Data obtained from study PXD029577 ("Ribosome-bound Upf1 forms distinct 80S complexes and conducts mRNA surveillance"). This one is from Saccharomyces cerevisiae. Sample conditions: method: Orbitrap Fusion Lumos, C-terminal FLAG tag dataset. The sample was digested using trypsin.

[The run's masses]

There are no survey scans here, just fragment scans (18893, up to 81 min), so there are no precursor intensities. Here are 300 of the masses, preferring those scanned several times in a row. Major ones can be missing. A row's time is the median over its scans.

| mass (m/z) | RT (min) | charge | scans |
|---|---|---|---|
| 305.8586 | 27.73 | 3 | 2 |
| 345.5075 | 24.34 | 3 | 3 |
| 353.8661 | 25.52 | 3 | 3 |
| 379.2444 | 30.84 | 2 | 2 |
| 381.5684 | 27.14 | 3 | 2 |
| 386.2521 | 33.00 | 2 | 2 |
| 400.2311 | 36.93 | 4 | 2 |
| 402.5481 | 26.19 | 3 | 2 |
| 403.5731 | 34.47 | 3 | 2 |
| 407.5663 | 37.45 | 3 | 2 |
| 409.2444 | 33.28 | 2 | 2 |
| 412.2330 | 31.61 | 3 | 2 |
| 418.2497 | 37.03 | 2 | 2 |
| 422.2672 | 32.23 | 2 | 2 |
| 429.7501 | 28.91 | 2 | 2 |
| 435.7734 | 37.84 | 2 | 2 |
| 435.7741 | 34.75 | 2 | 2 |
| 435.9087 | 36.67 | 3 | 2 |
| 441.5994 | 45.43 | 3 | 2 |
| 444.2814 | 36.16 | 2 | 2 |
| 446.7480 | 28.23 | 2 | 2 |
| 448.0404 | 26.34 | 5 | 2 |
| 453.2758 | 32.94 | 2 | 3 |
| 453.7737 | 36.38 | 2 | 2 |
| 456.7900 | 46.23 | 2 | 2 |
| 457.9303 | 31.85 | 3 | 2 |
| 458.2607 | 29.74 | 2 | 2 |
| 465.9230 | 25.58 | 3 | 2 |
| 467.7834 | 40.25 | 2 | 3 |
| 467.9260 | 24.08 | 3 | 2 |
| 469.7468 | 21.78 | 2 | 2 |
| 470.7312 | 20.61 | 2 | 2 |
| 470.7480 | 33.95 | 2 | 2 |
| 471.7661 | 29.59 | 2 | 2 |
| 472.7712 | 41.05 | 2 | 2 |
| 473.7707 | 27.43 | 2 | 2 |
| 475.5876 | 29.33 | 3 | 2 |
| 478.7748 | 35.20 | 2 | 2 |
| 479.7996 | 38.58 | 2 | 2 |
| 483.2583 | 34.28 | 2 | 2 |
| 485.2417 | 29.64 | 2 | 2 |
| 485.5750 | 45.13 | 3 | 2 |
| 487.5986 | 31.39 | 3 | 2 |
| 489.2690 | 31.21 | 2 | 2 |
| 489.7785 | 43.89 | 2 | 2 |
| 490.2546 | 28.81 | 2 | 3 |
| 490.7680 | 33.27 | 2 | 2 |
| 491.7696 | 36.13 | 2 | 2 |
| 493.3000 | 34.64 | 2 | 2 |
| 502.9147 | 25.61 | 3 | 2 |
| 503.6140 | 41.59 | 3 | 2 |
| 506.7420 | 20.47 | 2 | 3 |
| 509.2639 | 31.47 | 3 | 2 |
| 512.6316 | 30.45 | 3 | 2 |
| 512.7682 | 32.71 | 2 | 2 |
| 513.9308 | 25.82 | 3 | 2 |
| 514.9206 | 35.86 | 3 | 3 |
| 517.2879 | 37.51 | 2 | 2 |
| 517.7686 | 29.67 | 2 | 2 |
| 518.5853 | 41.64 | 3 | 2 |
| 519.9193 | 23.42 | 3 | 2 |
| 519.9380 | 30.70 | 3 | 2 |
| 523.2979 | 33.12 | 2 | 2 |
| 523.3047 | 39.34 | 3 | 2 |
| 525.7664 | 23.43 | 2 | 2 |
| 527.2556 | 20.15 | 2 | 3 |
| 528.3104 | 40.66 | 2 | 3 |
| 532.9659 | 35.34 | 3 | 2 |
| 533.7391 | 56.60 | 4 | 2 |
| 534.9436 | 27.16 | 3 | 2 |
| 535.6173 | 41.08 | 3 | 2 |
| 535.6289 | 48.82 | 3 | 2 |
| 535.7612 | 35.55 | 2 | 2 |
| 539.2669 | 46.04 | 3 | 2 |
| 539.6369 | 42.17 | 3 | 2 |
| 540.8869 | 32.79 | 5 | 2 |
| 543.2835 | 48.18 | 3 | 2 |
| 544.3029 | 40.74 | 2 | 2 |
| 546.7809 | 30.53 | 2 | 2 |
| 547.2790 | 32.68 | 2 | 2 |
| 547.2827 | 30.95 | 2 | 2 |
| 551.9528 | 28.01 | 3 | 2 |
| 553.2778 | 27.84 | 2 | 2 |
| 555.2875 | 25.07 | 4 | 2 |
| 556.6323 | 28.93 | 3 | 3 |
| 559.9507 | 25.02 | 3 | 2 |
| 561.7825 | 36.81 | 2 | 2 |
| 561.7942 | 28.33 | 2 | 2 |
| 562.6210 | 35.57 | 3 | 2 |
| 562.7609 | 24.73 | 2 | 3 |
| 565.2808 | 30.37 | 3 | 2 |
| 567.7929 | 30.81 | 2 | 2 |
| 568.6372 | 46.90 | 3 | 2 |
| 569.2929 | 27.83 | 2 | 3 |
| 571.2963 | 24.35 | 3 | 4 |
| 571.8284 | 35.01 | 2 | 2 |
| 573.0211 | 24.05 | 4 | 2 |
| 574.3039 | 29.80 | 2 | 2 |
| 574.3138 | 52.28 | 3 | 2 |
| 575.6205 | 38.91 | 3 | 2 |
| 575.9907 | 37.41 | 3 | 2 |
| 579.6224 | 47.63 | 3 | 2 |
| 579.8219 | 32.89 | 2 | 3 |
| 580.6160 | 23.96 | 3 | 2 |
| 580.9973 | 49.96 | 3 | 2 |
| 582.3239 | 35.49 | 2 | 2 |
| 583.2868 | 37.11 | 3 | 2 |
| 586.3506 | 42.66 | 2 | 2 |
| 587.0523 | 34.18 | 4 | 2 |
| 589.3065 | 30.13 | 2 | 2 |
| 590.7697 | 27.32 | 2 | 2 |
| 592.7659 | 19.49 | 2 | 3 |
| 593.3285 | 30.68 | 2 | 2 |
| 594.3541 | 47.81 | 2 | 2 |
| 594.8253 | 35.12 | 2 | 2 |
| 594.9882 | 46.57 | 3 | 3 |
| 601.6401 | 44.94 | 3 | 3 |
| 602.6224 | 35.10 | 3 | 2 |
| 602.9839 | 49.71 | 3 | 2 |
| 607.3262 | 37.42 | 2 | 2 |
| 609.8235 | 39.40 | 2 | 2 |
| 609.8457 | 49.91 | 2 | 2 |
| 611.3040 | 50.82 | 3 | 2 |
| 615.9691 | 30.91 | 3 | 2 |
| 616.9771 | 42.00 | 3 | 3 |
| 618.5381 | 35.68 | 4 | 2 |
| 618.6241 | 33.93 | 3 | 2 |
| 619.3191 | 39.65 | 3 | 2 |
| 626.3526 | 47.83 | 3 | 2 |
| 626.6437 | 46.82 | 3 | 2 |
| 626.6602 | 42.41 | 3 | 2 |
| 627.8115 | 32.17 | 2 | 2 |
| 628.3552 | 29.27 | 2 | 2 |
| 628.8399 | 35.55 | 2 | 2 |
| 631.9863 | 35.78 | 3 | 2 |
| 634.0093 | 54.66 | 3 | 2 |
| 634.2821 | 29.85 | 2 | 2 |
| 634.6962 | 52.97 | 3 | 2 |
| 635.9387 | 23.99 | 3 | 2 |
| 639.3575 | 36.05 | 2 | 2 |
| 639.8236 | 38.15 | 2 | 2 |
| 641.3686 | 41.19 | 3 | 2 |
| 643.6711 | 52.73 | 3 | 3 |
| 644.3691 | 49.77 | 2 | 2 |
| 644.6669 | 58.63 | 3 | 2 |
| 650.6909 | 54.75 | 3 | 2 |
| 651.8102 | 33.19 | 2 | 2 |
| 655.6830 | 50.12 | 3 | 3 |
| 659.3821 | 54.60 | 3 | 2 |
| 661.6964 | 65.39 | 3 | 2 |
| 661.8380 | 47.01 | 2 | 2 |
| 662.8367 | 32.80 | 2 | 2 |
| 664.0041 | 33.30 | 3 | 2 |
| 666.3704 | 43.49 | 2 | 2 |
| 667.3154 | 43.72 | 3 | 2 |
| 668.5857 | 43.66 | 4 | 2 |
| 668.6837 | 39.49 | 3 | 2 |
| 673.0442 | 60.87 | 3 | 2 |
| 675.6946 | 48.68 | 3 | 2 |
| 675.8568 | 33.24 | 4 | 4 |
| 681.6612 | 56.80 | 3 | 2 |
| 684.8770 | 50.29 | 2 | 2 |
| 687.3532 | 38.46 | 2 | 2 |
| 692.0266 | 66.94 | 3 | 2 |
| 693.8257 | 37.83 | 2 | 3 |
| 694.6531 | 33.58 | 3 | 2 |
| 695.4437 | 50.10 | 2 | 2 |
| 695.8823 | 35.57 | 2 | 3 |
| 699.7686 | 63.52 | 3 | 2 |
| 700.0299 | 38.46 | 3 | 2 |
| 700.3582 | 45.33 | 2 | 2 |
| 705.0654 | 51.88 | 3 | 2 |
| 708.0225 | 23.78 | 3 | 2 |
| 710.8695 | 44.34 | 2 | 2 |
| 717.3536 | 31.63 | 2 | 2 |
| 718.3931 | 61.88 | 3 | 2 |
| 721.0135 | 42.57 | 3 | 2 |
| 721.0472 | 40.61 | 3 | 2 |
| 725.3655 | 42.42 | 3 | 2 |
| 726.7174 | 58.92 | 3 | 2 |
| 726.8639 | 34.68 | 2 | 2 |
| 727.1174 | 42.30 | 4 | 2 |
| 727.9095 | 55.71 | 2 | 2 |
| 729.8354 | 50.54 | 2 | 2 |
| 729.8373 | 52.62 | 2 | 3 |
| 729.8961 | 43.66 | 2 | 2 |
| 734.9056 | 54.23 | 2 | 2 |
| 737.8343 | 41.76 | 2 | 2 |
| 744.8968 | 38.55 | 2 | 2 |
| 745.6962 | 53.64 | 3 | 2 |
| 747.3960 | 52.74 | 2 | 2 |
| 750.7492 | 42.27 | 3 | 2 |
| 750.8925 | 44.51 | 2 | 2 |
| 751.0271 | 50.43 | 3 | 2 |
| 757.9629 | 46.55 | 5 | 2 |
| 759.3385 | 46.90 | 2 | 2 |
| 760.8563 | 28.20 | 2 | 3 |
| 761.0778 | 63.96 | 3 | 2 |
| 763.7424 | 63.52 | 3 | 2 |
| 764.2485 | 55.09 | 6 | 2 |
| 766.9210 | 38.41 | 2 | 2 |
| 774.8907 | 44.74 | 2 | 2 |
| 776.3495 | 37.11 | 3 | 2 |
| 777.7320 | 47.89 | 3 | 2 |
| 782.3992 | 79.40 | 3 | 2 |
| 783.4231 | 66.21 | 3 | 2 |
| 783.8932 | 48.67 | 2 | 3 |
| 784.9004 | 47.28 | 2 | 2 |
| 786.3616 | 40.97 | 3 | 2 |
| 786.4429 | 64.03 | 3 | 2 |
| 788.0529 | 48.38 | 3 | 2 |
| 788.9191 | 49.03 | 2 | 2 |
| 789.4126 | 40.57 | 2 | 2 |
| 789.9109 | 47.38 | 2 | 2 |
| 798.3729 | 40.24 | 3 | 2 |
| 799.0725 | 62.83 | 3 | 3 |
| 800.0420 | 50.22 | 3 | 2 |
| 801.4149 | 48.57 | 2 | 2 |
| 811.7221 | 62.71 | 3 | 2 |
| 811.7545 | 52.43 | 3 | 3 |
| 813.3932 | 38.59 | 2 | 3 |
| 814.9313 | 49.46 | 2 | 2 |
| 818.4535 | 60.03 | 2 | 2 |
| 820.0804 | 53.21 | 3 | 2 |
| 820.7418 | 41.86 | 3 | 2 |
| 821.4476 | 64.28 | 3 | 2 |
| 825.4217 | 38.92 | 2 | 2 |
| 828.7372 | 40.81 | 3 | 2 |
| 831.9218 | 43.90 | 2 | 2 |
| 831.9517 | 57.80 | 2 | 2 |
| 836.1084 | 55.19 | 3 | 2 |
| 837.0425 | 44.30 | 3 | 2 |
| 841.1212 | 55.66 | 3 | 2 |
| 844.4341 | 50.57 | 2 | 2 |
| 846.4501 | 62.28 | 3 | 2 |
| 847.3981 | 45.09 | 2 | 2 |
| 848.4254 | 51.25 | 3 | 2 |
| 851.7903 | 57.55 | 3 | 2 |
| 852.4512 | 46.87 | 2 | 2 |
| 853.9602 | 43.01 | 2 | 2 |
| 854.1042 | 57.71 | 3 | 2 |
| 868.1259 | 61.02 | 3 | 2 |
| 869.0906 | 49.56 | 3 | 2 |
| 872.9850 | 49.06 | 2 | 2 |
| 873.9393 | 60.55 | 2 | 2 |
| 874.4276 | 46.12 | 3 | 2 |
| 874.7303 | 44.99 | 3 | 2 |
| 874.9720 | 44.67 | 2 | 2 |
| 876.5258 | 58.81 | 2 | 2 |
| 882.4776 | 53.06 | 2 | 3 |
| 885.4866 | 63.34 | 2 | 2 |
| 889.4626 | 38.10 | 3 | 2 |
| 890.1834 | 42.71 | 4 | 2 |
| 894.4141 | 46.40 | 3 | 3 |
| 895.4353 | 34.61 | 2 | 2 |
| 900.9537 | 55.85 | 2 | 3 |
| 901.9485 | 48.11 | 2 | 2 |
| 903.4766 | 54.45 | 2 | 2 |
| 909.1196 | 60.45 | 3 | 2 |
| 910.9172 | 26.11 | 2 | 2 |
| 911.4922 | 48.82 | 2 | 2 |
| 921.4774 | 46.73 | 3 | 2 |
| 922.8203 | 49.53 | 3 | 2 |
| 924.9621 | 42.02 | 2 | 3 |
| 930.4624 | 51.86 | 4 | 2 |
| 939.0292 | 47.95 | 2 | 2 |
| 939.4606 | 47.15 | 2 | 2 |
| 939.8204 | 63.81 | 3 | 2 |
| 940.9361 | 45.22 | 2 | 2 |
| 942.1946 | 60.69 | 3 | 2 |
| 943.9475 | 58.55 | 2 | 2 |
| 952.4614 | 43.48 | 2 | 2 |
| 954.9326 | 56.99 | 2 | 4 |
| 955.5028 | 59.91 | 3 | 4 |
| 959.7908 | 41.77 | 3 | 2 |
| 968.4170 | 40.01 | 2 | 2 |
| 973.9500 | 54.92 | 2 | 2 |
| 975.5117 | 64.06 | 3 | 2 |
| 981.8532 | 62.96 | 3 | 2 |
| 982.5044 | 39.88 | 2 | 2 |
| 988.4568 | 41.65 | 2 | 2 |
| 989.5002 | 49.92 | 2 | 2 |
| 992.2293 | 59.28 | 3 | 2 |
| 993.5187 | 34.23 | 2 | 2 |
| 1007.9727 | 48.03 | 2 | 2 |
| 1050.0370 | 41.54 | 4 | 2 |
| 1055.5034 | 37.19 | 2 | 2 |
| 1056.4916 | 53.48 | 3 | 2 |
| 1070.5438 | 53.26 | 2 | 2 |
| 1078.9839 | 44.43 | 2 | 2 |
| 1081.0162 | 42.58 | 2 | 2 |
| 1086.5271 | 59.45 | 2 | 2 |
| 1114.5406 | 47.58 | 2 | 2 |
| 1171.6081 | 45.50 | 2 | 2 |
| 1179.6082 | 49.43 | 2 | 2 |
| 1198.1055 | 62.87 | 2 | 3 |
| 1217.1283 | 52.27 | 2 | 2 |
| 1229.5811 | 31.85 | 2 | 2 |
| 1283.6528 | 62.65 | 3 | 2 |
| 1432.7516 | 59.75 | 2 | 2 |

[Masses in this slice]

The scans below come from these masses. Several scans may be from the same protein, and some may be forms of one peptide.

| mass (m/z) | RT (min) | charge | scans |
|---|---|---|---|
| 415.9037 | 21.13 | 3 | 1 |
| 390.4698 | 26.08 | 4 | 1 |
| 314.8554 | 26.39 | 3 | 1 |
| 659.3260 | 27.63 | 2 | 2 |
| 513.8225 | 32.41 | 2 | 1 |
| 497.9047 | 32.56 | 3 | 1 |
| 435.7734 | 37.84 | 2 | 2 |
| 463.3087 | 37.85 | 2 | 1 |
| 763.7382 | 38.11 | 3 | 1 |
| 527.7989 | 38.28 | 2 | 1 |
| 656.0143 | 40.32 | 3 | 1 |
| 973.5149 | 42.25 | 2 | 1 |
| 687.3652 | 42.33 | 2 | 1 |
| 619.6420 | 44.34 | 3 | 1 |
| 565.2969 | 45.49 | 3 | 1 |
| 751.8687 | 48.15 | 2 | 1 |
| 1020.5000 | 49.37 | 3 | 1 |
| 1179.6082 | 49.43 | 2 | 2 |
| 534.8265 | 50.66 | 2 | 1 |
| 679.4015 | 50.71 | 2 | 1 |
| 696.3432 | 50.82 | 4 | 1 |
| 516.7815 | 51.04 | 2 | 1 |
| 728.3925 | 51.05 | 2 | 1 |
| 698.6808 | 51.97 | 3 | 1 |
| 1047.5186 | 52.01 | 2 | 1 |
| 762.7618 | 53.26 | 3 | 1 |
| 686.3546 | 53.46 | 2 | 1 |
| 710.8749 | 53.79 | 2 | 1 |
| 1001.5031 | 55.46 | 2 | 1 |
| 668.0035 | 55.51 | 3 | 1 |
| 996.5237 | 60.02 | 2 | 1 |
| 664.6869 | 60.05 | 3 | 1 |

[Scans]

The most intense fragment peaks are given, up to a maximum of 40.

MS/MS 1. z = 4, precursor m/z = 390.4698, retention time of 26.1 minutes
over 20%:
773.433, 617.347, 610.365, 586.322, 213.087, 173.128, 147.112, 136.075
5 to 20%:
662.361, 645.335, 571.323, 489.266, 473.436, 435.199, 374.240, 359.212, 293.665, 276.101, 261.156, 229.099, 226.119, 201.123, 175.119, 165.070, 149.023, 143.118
Possible peptides:
  SLYDRPLKPDLNK [0.99]
Fragment matches:
* 173.128 = a2+
* 136.075 = immonium Y
* 586.322 = y5+
* 147.112 = y1+
* 213.087 = int. PD
* 293.665 = y5++
* 489.266 = y4+
* 374.240 = y3+
* 261.156 = y2+
* 435.199 = int. YDR
* 201.123 = b2+

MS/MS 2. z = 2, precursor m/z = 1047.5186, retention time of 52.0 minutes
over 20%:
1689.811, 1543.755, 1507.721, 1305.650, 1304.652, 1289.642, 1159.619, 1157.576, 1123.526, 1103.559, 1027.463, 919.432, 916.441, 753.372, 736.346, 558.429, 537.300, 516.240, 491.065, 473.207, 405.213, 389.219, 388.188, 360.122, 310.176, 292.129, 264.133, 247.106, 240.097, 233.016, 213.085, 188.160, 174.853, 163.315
Possible peptides:
  QYLEQQFLQYTDNLYK [0.90]
Fragment matches:
* 264.133 = a2+
* 405.213 = b3+
* 916.441 = y7+
* 1157.576 = y9+
* 753.372 = y6+
* 292.129 = b2+
* 1305.650 = y10+ M+1
* 1027.463 = y8-NH3+
* 736.346 = y6-NH3+
* 1543.755 = y12-NH3+
* 516.240 = b4-H2O+
* 310.176 = y2+
* 1304.652 = y10+
* 1689.811 = y13+
* 389.219 = int. QFL
* 388.188 = b3-NH3+
* 919.432 = b7-H2O+
* 537.300 = y4+

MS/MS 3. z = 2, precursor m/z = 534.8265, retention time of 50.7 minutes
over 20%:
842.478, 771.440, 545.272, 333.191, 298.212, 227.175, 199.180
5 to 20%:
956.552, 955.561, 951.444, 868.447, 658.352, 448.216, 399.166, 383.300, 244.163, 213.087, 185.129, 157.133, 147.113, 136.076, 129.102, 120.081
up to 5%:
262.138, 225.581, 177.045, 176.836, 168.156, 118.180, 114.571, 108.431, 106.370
Possible peptides:
  ILALLPDWK [0.99]
Fragment matches:
* 545.272 = y4+
* 199.180 = a2+
* 842.478 = y7+
* 227.175 = b2+
* 298.212 = b3+
* 333.191 = y2+
* 771.440 = y6+
* 658.352 = y5+
* 955.561 = y8+
* 399.166 = int. PDW
* 157.133 = int. LA-CO
* 185.129 = int. LA
* 147.113 = y1+
* 448.216 = y3+
* 213.087 = int. PD
* 129.102 = y1-H2O+

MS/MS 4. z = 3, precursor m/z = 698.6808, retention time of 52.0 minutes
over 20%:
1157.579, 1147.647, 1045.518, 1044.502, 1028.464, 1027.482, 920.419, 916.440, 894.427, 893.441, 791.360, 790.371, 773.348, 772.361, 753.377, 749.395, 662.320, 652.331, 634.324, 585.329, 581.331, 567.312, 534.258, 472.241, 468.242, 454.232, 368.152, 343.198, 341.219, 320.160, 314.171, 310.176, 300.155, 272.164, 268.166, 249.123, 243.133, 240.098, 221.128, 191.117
The same neutral mass as scan 2, in a different charge state and at about the same time. The peaks in common include that scan's y2+, y6+, y7+ and y9+.
Possible peptides:
  QYLEQQFLQYTDNLYK [0.90]
Fragment matches:
* 916.440 = y7+
* 790.371 = b6+
* 753.377 = y6+
* 310.176 = y2+
* 1027.482 = y8-NH3+
* 1044.502 = y8+
* 662.320 = b5+
* 772.361 = b6-H2O+
* 652.331 = y5+
* 893.441 = y14-NH3++
* 773.348 = b6-NH3+
* 1157.579 = y9+
* 920.419 = b7-NH3+
* 534.258 = b4+
* 634.324 = y5-H2O+
* 243.133 = int. LE

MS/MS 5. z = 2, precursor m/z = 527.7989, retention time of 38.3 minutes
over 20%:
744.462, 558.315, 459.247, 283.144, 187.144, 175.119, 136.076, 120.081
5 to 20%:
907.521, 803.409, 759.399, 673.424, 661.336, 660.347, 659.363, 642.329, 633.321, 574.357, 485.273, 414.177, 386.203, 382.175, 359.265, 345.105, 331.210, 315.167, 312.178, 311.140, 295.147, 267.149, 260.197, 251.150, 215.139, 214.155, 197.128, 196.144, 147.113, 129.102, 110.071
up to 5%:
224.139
Possible peptides:
  FYAVTNVLK [0.99]
Fragment matches:
* 120.081 = immonium F
* 283.144 = a2+
* 744.462 = y7+
* 136.076 = immonium Y
* 311.140 = b2+
* 673.424 = y6+
* 574.357 = y5+
* 907.521 = y8+
* 315.167 = int. VTN
* 147.113 = y1+
* 382.175 = b3+
* 386.203 = int. AVTN
* 129.102 = y1-H2O+
* 260.197 = y2+
* 359.265 = y3+

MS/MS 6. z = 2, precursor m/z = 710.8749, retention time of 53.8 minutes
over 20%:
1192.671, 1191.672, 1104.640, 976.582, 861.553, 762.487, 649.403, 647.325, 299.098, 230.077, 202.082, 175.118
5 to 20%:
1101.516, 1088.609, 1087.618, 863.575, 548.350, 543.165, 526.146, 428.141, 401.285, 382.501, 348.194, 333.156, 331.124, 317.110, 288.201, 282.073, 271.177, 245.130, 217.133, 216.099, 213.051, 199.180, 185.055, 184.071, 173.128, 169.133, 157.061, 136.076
Possible peptides:
  NDSQDVITFLLR [0.99]
Fragment matches:
* 762.487 = y6+
* 976.582 = y8+
* 649.403 = y5+
* 230.077 = b2+
* 861.553 = y7+
* 1192.671 = y10+ M+1
* 1104.640 = y9+
* 1191.672 = y10+
* 202.082 = a2+
* 175.118 = y1+
* 299.098 = b3-H2O+
* 317.110 = b3+
* 548.350 = y4+
* 331.124 = int. DSQ
* 271.177 = y2-NH3+
* 401.285 = y3+
* 1087.618 = y9-NH3+
* 213.051 = b2-NH3+
* 428.141 = b4-NH3+
* 288.201 = y2+
* 543.165 = b5-NH3+
* 216.099 = int. SQ

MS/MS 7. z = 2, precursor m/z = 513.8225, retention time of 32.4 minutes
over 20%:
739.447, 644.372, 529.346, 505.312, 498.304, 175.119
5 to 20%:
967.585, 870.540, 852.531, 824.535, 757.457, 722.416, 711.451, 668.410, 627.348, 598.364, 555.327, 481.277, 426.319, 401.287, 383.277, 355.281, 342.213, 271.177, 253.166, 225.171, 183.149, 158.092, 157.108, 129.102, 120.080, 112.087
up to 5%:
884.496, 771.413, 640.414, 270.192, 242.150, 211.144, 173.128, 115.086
Possible peptides:
  RLLDQLLR [0.99]
Fragment matches:
* 529.346 = y4+
* 498.304 = b4+
* 505.312 = precursor-NH3++
* 175.119 = y1+
* 739.447 = b6+
* 644.372 = y5+
* 757.457 = y6+
* 870.540 = y7+
* 383.277 = b3+
* 824.535 = a7+
* 852.531 = b7+
* 481.277 = b4-NH3+
* 401.287 = y3+
* 271.177 = y2-NH3+
* 711.451 = a6+
* 157.108 = y1-H2O+
* 355.281 = a3+
* 158.092 = y1-NH3+
* 253.166 = b2-NH3+
* 112.087 = immonium R-NH3
* 627.348 = y5-NH3+
* 722.416 = b6-NH3+
* 270.192 = b2+
* 242.150 = int. QL

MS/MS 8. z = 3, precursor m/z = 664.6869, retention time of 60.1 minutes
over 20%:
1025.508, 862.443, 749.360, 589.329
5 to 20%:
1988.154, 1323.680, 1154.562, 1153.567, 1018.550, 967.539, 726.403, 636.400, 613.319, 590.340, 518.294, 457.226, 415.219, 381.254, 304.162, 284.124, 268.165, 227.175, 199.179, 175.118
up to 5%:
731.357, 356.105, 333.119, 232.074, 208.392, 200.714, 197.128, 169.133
Possible peptides:
  ILLDDVGLQYIC(cam)ATLER [0.99]
Fragment matches:
* 749.360 = y6+
* 1025.508 = y8+
* 862.443 = y7+
* 589.329 = y5+
* 199.179 = a2+
* 518.294 = y4+
* 726.403 = b7+
* 175.118 = y1+
* 227.175 = b2+
* 1154.562 = y9+ M+1
* 967.539 = b9+
* 1153.567 = y9+
* 415.219 = int. ATLE
* 1323.680 = y11+
* 304.162 = y2+
* 457.226 = int. LLDD
* 731.357 = y6-H2O+
* 232.074 = int. C(cam)A

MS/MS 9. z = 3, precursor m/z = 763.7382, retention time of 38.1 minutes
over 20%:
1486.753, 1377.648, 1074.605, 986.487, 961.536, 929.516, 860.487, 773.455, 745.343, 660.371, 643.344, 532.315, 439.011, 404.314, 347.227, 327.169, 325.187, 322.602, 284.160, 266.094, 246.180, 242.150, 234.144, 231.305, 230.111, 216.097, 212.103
Possible peptides:
  SQKNESALQTQITSLQGQISK [0.99]
Fragment matches:
* 961.536 = y9+
* 860.487 = y8+
* 1074.605 = y10+
* 532.315 = y5+
* 643.344 = y6-NH3+
* 242.150 = int. LQ
* 660.371 = y6+
* 230.111 = int. QT
* 745.343 = b7+
* 347.227 = y3+
* 234.144 = y2+
* 773.455 = y7+
* 327.169 = b3-NH3+
* 986.487 = b9+
* 216.097 = b2+
* 212.103 = int. QT-H2O

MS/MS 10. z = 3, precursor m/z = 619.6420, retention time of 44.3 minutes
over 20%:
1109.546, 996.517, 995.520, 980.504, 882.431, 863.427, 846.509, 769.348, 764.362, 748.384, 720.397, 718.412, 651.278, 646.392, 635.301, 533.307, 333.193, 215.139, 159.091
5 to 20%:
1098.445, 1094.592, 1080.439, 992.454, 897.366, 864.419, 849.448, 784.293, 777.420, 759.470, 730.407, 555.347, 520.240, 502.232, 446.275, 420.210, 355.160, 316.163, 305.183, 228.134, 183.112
Possible peptides:
  LNSSHDNENSLLSLWK [0.99]
Fragment matches:
* 646.392 = y5+
* 333.193 = y2+
* 533.307 = y4+
* 159.091 = immonium W
* 846.509 = y7+
* 759.470 = y6+
* 228.134 = b2+
* 1080.439 = b10-H2O+
* 897.366 = b8+
* 446.275 = y3+
* 1098.445 = b10+
* 316.163 = y2-NH3+

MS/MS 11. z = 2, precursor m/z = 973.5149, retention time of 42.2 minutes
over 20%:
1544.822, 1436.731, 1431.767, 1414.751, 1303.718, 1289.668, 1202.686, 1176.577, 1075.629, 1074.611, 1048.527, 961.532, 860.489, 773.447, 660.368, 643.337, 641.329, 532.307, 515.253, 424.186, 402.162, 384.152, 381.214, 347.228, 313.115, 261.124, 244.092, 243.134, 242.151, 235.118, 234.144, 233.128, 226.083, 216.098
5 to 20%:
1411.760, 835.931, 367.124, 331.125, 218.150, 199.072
Relative to scan 9, this peptide measures about 343.18 Da lighter. The peaks in common include scan 9's y2+, y3+, y5+, y6+, y7+, y8+, y9+ and y10+. Shifted by that mass: scan 9's b7+ to 402.162 (b4+ here).
Possible peptides:
  NESALQTQITSLQGQISK [0.99]
Fragment matches:
* 244.092 = b2+
* 961.532 = y9+
* 384.152 = b4-H2O+
* 1303.718 = y12+
* 313.115 = b3-H2O+
* 532.307 = y5+
* 1074.611 = y10+
* 860.489 = y8+
* 1431.767 = y13+
* 216.098 = a2+
* 660.368 = y6+
* 1414.751 = y13-NH3+
* 234.144 = y2+
* 242.151 = int. LQ
* 347.228 = y3+
* 773.447 = y7+
* 1202.686 = y11+
* 643.337 = y6-NH3+
* 402.162 = b4+
* 226.083 = b2-H2O+
* 515.253 = b5+
* 331.125 = b3+
Further peaks fit a co-eluting peptide: IYPHFIQGLTDSDATLR (2+), giving y10+ 1048.527, y11+ 1176.577, y12+ 1289.668, y13+ 1436.731

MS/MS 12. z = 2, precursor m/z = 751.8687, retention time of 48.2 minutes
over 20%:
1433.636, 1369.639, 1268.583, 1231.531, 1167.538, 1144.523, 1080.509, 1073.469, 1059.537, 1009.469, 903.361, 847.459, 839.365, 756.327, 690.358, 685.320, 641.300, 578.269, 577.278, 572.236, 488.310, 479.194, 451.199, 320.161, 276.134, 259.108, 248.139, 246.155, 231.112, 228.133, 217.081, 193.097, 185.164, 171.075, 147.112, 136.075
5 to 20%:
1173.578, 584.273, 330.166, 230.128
Possible peptides:
  TDLNPDMIDLLDK [0.90]
Fragment matches:
* 1059.537 = y9+
* 217.081 = b2+
* 847.459 = y7+
* 147.112 = y1+
* 488.310 = y4+
* 330.166 = b3+
* 1173.578 = y10+

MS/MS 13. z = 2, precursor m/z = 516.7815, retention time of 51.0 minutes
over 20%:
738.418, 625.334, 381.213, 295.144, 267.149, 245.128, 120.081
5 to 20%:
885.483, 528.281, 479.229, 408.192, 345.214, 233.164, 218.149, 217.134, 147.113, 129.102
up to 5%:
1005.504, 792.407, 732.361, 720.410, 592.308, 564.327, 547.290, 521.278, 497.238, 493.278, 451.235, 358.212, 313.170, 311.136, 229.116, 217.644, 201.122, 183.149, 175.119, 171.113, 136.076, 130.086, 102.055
Possible peptides:
  FFLPFYAK [0.99]
Fragment matches:
* 120.081 = immonium F
* 267.149 = a2+
* 625.334 = y5+
* 295.144 = b2+
* 738.418 = y6+
* 381.213 = y3+
* 245.128 = int. PF
* 408.192 = int. PFY
* 528.281 = y4+
* 479.229 = int. PFYA
* 218.149 = y2+
* 885.483 = y7+
* 217.134 = int. PF-CO
* 147.113 = y1+
* 129.102 = y1-H2O+
* 313.170 = y5++
* 521.278 = int. LPFY
* 201.122 = y2-NH3+
* 358.212 = int. FLP
* 311.136 = int. FY
* 136.076 = immonium Y
* 130.086 = y1-NH3+

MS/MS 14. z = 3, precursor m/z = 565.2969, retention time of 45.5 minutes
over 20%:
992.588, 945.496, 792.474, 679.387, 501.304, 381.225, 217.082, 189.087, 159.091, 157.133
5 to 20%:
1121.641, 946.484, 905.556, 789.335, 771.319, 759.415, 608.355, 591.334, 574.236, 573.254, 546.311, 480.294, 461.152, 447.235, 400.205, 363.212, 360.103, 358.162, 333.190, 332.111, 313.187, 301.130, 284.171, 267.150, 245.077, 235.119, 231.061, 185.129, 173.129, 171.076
Possible peptides:
  TDDELQSLLAQVPHK [0.99]
Fragment matches:
* 381.225 = y3+
* 679.387 = y6+
* 792.474 = y7+
* 157.133 = int. LA-CO
* 992.588 = y9+
* 217.082 = b2+
* 189.087 = a2+
* 235.119 = int. PH
* 480.294 = y4+
* 461.152 = b4+
* 245.077 = int. DE
* 332.111 = b3+
* 360.103 = int. DDE
* 574.236 = b5+
* 358.162 = int. DEL
* 363.212 = y3-H2O+
* 608.355 = y5+
* 905.556 = y8+
* 284.171 = y2+
* 313.187 = int. LAQ
* 771.319 = b7-H2O+
* 231.061 = int. DD
* 789.335 = b7+
* 185.129 = int. LA

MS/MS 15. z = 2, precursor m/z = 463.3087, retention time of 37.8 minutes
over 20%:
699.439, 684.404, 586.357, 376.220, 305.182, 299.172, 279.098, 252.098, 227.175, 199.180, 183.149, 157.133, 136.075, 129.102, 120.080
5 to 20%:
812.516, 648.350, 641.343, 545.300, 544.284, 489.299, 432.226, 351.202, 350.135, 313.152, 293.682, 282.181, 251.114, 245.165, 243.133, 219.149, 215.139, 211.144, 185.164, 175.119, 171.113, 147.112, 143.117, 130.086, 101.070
Possible peptides:
  LIITPIQK [0.98]
Fragment matches:
* 586.357 = y5+
* 199.180 = a2+
* 227.175 = b2+
* 699.439 = y6+
* 129.102 = y1-H2O+
* 812.516 = y7+
* 101.070 = immonium Q
* 147.112 = y1+
* 293.682 = y5++
* 130.086 = y1-NH3+

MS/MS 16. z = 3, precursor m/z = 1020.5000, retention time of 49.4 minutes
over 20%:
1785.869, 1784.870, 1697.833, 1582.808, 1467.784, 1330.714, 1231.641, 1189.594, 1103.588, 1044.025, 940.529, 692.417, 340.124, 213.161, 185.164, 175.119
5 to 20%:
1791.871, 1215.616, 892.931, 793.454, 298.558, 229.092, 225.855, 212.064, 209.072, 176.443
Possible peptides:
  VINNQNSGFSTLSDDHVQYFTYQILR [0.90]
Fragment matches:
* 1231.641 = y9+
* 1103.588 = y8+
* 1330.714 = y10+
* 185.164 = a2+
* 940.529 = y7+
* 1785.869 = y14+ M+1
* 1467.784 = y11+
* 1582.808 = y12+
* 1697.833 = y13+
* 175.119 = y1+
* 1784.870 = y14+
* 692.417 = y5+
* 213.161 = b2+
* 793.454 = y6+
* 892.931 = y14++
* 229.092 = int. NN

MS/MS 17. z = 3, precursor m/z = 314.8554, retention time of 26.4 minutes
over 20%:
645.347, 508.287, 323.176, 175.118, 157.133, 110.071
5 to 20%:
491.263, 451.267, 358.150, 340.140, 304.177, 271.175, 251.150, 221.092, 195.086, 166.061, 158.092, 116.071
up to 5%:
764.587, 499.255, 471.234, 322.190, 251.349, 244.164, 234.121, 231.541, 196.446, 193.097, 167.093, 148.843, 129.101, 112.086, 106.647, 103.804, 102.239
Possible peptides:
  IAIHGYLR [0.99]
Fragment matches:
* 508.287 = y4+
* 110.071 = immonium H
* 323.176 = y5++
* 157.133 = a2+
* 175.118 = y1+
* 645.347 = y5+
* 358.150 = int. HGY
* 451.267 = y3+
* 195.086 = int. HG
* 271.175 = y2-NH3+
* 491.263 = y4-NH3+
* 251.150 = int. IH
* 221.092 = int. GY
* 158.092 = y1-NH3+
* 471.234 = int. IHGY
* 112.086 = immonium R-NH3
* 322.190 = int. AIH
* 167.093 = int. HG-CO
* 193.097 = int. GY-CO

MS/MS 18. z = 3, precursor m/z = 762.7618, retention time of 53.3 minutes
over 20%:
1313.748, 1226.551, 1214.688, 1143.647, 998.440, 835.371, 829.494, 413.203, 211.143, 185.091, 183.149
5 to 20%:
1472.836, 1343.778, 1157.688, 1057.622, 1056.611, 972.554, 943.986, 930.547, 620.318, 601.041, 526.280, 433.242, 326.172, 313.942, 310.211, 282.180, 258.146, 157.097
Possible peptides:
  LTQPINFESVNITLQEALKK [0.90]
Fragment matches:
* 972.554 = y17++
* 326.172 = b3-NH3+
* 930.547 = y8+
* 1472.836 = y13+
* 1343.778 = y12+
* 1157.688 = y10+

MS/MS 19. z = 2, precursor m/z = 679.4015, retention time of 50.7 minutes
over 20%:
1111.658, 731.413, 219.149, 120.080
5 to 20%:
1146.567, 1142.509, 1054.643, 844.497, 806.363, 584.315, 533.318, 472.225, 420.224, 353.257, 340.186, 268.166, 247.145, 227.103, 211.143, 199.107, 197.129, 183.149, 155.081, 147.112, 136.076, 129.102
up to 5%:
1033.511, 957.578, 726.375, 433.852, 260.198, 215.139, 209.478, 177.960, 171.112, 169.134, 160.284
Possible peptides:
  FVGPLIPTIC(cam)LK [0.99]
Fragment matches:
* 731.413 = y6+
* 219.149 = a2+
* 120.080 = immonium F
* 1111.658 = y10+
* 268.166 = int. GPL
* 844.497 = y7+
* 155.081 = int. GP
* 129.102 = y1-H2O+
* 472.225 = int. PTIC(cam)
* 420.224 = y3+
* 211.143 = int. PL
* 247.145 = b2+
* 533.318 = y4+
* 183.149 = int. PL-CO
* 197.129 = int. TI-H2O
* 199.107 = int. PT
* 1054.643 = y9+
* 147.112 = y1+
* 957.578 = y8+
* 215.139 = int. TI
* 260.198 = y2+
* 171.112 = int. PT-CO

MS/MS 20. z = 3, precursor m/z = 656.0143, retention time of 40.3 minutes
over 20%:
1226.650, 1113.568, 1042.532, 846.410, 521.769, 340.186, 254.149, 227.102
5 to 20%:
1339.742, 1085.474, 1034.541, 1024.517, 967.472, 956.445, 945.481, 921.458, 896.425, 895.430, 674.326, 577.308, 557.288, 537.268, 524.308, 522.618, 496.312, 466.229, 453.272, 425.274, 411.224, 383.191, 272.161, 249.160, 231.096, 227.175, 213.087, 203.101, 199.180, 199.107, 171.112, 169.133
Possible peptides:
  GITEPEIIAPVTAHAGFDK [0.99]
Fragment matches:
* 1042.532 = y10+
* 227.102 = int. EP
* 1113.568 = y11+
* 340.186 = int. PEI
* 254.149 = b3-H2O+
* 521.769 = y10++
* 846.410 = y8+
* 1226.650 = y12+
* 171.112 = b2+
* 674.326 = y6+
* 453.272 = int. PEII
* 272.161 = b3+
* 199.107 = int. EP-CO
* 199.180 = int. II-CO
* 231.096 = int. TE
* 557.288 = y11++
* 524.308 = int. PEIIA
* 537.268 = y5+
* 227.175 = int. II
* 203.101 = int. TE-CO
* 1024.517 = y10-H2O+
* 383.191 = b4-H2O+
* 577.308 = int. PVTAHA
* 1339.742 = y13+
* 466.229 = y4+
* 945.481 = y9+
* 213.087 = int. TE-H2O

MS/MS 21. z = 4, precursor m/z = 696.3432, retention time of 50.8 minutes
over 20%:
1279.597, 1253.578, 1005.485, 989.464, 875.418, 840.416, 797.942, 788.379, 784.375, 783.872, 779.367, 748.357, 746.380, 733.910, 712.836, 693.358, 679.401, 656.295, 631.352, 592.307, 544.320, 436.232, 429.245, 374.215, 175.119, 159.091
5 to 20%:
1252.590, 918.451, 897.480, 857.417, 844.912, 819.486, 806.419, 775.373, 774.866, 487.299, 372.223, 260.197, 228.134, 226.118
Possible peptides:
  GAVHALDDPNVYHWIC(cam)QLTYGPQK [0.90]
Fragment matches:
* 693.358 = y6+
* 779.367 = b8+
* 159.091 = immonium W
* 592.307 = y5+
* 429.245 = y4+
* 436.232 = b5+
* 372.223 = y3+
* 844.912 = b15++
* 1252.590 = b12+
* 228.134 = b3+
Further peaks fit a co-eluting peptide: DKASLNDDSLHDLAALLNEDSGIAQR (4+), giving y1+ 175.119, y3+ 374.215, y4+ 487.299, y5+ 544.320, y6+ 631.352, y7+ 746.380, y8+ 875.418, y9+ 989.464

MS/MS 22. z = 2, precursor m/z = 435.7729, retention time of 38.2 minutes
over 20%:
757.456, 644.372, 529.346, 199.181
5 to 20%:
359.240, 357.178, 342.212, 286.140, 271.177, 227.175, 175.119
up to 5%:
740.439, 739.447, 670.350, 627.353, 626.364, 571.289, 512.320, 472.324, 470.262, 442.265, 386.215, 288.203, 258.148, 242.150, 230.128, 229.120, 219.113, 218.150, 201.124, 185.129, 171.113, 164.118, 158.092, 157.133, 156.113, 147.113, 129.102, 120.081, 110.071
Possible peptides:
  LLDQLLR [0.40]
  LLDQILR [0.40]
Fragment matches, assuming the first:
* 644.372 = y5+
* 199.181 = a2+
* 529.346 = y4+
* 757.456 = y6+
* 175.119 = y1+
* 227.175 = b2+
* 357.178 = int. LDQ
* 271.177 = y2-NH3+
* 627.353 = y5-NH3+
* 158.092 = y1-NH3+
* 242.150 = int. QL
* 626.364 = y5-H2O+
* 288.203 = y2+
* 470.262 = b4+
* 201.124 = int. LD-CO
* 739.447 = y6-H2O+
* 229.120 = int. LD
* 512.320 = y4-NH3+
* 442.265 = a4+

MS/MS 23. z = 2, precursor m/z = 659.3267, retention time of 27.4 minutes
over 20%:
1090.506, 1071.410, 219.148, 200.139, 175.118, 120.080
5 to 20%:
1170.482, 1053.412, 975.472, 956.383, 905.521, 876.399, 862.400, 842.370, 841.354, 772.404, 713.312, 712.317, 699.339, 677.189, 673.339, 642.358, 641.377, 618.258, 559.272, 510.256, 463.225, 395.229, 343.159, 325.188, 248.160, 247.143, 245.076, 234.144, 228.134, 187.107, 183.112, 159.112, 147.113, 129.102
Possible peptides:
  NIDLYHVNDSK [0.99]
Fragment matches:
* 200.139 = a2+
* 1090.506 = y9+
* 129.102 = y1-H2O+
* 234.144 = y2+
* 699.339 = y6+
* 228.134 = b2+
* 862.400 = y7+
* 147.113 = y1+
* 343.159 = b3+
* 975.472 = y8+

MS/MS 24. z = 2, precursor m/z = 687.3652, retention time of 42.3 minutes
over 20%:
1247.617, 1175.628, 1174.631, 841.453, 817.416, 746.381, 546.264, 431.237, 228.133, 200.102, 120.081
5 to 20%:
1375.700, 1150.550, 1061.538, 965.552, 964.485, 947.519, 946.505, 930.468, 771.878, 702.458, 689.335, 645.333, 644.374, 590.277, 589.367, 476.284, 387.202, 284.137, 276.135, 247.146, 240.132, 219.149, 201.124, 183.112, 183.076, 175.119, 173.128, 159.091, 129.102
Possible peptides:
  AQLDDELISTIR [0.99]
Fragment matches:
* 1175.628 = y10+ M+1
* 1174.631 = y10+
* 200.102 = b2+
* 1061.538 = y9+
* 175.119 = y1+
* 946.505 = y8+
* 702.458 = y6+
* 183.076 = b2-NH3+
* 589.367 = y5+
* 476.284 = y4+

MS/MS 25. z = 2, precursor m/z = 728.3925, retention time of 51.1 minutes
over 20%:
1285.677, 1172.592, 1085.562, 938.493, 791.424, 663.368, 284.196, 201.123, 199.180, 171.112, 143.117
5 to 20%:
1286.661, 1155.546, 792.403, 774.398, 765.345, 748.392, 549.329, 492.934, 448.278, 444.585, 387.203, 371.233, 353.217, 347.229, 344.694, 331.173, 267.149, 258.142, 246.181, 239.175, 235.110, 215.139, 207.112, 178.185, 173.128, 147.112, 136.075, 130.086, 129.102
Possible peptides:
  GILSFFQNTTTVK [0.99]
Fragment matches:
* 938.493 = y8+
* 1172.592 = y10+
* 143.117 = a2+
* 1085.562 = y9+
* 791.424 = y7+
* 171.112 = b2+
* 663.368 = y6+
* 201.123 = int. LS
* 1285.677 = y11+
* 284.196 = b3+
* 774.398 = y7-NH3+
* 448.278 = y4+
* 147.112 = y1+
* 549.329 = y5+
* 246.181 = y2+
* 353.217 = b4-H2O+
* 173.128 = int. LS-CO
* 129.102 = y1-H2O+
* 130.086 = y1-NH3+
* 347.229 = y3+

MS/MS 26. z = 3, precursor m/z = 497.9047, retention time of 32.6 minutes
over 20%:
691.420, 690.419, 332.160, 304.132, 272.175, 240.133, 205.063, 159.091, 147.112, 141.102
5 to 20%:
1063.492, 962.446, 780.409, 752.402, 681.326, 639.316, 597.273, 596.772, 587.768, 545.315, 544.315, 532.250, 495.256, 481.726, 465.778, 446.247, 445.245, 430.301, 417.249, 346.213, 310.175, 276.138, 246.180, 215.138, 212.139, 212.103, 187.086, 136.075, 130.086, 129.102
Possible peptides:
  LWETSGHWANYK [0.99]
Fragment matches:
* 159.091 = immonium W
* 147.112 = y1+
* 272.175 = a2+
* 129.102 = y1-H2O+
* 136.075 = immonium Y
* 587.768 = y10-H2O++
* 962.446 = y8+
* 495.256 = y4+
* 1063.492 = y9+
* 310.175 = y2+
* 130.086 = y1-NH3+
* 597.273 = y10++ M+1
* 481.726 = y8++
* 532.250 = y9++
* 596.772 = y10++

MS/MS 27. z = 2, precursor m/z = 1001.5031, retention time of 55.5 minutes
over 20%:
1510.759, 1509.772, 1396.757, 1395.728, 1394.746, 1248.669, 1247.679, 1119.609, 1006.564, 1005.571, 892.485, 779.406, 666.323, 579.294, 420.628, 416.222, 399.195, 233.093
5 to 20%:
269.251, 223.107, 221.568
Possible peptides:
  YSLEDFQNIIISYGPSR [0.99]
Fragment matches:
* 892.485 = y8+
* 666.323 = y6+
* 1119.609 = y10+
* 779.406 = y7+
* 1394.746 = y12+
* 1509.772 = y13+
* 1005.571 = y9+
* 579.294 = y5+
* 416.222 = y4+
* 1247.679 = y11+
* 399.195 = y4-NH3+
* 233.093 = b2-H2O+
* 223.107 = a2+

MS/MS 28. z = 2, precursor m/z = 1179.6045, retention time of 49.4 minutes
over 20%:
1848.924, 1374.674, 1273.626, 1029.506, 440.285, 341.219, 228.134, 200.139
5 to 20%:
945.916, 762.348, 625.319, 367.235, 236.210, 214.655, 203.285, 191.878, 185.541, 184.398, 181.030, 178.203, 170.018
Possible peptides:
  NIIVATGSEVTPFPGIEIDEEK [0.90]
Fragment matches:
* 1029.506 = y9+
* 1273.626 = y11+
* 341.219 = b3+
* 228.134 = b2+
* 200.139 = a2+
* 1374.674 = y12+
* 440.285 = b4+
* 625.319 = int. PGIEID
* 762.348 = y6+

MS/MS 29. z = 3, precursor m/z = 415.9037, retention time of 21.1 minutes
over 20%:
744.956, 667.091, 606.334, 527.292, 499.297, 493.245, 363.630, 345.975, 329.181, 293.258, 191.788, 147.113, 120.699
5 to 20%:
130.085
Possible peptides:
  LRQELLM(ox)QAK [0.90]
Fragment matches:
* 527.292 = b4+
* 606.334 = y5+
* 499.297 = a4+
* 329.181 = y3-NH3+
* 493.245 = y4+
* 147.113 = y1+
* 130.085 = y1-NH3+

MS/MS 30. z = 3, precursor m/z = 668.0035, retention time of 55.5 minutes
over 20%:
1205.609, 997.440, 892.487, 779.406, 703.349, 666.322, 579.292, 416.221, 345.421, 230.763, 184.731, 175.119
Same neutral mass as scan 27, in a different charge state and at about the same time. The peaks in common include scan 27's y4+, y5+, y6+, y7+ and y8+.
Possible peptides:
  YSLEDFQNIIISYGPSR [0.90]
Fragment matches:
* 666.322 = y6+
* 779.406 = y7+
* 892.487 = y8+
* 997.440 = b8+
* 416.221 = y4+
* 579.292 = y5+
* 175.119 = y1+

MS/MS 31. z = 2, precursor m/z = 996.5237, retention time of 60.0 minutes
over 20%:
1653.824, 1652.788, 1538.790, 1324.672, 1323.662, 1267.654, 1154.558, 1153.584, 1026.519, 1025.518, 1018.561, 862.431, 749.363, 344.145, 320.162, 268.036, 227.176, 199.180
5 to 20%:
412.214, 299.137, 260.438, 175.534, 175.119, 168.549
Same neutral mass as scan 8, in a different charge state and at about the same time. Shared peaks include scan 8's b2+, y1+, y6+, y7+, y8+, y9+ and y11+.
Possible peptides:
  ILLDDVGLQYIC(cam)ATLER [0.99]
Fragment matches:
* 1324.672 = y11+ M+1
* 1323.662 = y11+
* 227.176 = b2+
* 199.180 = a2+
* 749.363 = y6+
* 1025.518 = y8+
* 344.145 = int. LDD
* 1652.788 = y14+
* 862.431 = y7+
* 1153.584 = y9+
* 175.119 = y1+

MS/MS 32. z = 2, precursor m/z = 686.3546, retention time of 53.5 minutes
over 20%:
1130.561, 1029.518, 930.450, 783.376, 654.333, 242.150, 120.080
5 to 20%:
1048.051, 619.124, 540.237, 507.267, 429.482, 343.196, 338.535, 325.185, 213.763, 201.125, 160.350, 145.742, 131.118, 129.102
Possible peptides:
  IQTVFEFFANR [0.99]
Fragment matches:
* 1130.561 = y9+
* 930.450 = y7+
* 120.080 = immonium F
* 242.150 = b2+
* 1029.518 = y8+
* 654.333 = y5+
* 783.376 = y6+
* 325.185 = b3-H2O+
* 343.196 = b3+
* 507.267 = y4+
* 201.125 = int. TV

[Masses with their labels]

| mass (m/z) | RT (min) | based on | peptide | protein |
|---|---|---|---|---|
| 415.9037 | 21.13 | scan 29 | LRQELLM(ox)QAK | SVL3 |
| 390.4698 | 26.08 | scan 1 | SLYDRPLKPDLNK | NAS6 |
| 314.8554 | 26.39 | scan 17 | IAIHGYLR | DPL1 |
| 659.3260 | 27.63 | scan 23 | NIDLYHVNDSK | SVL3 |
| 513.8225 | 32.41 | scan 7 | RLLDQLLR | VPS30 |
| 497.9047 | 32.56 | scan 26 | LWETSGHWANYK | THS1 |
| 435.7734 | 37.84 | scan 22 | LLDQLLR (only a guess) | VPS30 (or a close relative), if the peptide is right |
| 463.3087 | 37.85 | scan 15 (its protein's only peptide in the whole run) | LIITPIQK | FAT1 (rests on one peptide) |
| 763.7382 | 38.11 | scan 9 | SQKNESALQTQITSLQGQISK | SVL3 |
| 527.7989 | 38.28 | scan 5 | FYAVTNVLK | CAF40 |
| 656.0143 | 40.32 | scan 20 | GITEPEIIAPVTAHAGFDK | DPL1 |
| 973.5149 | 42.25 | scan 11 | NESALQTQITSLQGQISK | SVL3 |
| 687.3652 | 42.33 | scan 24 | AQLDDELISTIR | UBP15 |
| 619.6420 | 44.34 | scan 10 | LNSSHDNENSLLSLWK | SVL3 |
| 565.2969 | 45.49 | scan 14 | TDDELQSLLAQVPHK | RLF2 |
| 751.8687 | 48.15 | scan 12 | TDLNPDMIDLLDK | KSS1 |
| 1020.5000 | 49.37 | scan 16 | VINNQNSGFSTLSDDHVQYFTYQILR | KSS1 |
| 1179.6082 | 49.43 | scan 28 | NIIVATGSEVTPFPGIEIDEEK | LPD1 |
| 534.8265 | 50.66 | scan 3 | ILALLPDWK | OPT1 |
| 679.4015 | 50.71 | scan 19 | FVGPLIPTIC(cam)LK | RLF2 |
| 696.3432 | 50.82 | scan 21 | GAVHALDDPNVYHWIC(cam)QLTYGPQK | CAF40 |
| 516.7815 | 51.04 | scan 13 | FFLPFYAK | RLF2 |
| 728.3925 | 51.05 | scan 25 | GILSFFQNTTTVK | RLF2 |
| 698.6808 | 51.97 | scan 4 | QYLEQQFLQYTDNLYK | NIC96 |
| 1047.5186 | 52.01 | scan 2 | QYLEQQFLQYTDNLYK | NIC96 |
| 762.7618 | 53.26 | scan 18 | LTQPINFESVNITLQEALKK | UBP15 |
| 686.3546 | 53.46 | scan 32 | IQTVFEFFANR | FMP30 |
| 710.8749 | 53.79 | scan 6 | NDSQDVITFLLR | CAF40 |
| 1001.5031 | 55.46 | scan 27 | YSLEDFQNIIISYGPSR | NIC96 |
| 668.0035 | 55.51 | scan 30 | YSLEDFQNIIISYGPSR | NIC96 |
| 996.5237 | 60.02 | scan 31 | ILLDDVGLQYIC(cam)ATLER | CAF40 |
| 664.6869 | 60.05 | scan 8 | ILLDDVGLQYIC(cam)ATLER | CAF40 |

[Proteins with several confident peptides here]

- Scans 2, 4, 27 and 30: 2 peptides of Nucleoporin NIC96 (NIC96, P34077). These scans cover residues 276-291 and 457-473 of its 839 residues.
- Scans 5, 6, 8, 21 and 31: 4 peptides of Protein CAF40 (CAF40, P53829). These scans cover residues 96-119, 233-244 and 273-298 of its 373 residues.
- Scans 9, 10, 11, 23 and 29: 5 peptides of Styryl dye vacuolar localization protein 3 (SVL3, Q03088). These scans cover residues 29-39, 267-282 and 365-395 of its 825 residues.
- Scans 12 and 16: 2 peptides of Mitogen-activated protein kinase KSS1 (KSS1, P14681). These scans cover residues 104-129 and 280-292 of its 368 residues.
- Scans 13, 14, 19 and 25: 4 peptides of Chromatin assembly factor 1 subunit A (RLF2, Q12495). These scans cover residues 18-30, 253-260, 331-345 and 445-456 of its 606 residues.
- Scans 17 and 20: 2 peptides of Sphingosine-1-phosphate lyase (DPL1, Q05567). These scans cover residues 41-48 and 255-273 of its 589 residues.
- Scans 18 and 24: 2 peptides of Ubiquitin carboxyl-terminal hydrolase 15 (UBP15, P50101). These scans cover residues 663-682 and 740-751 of its 1230 residues.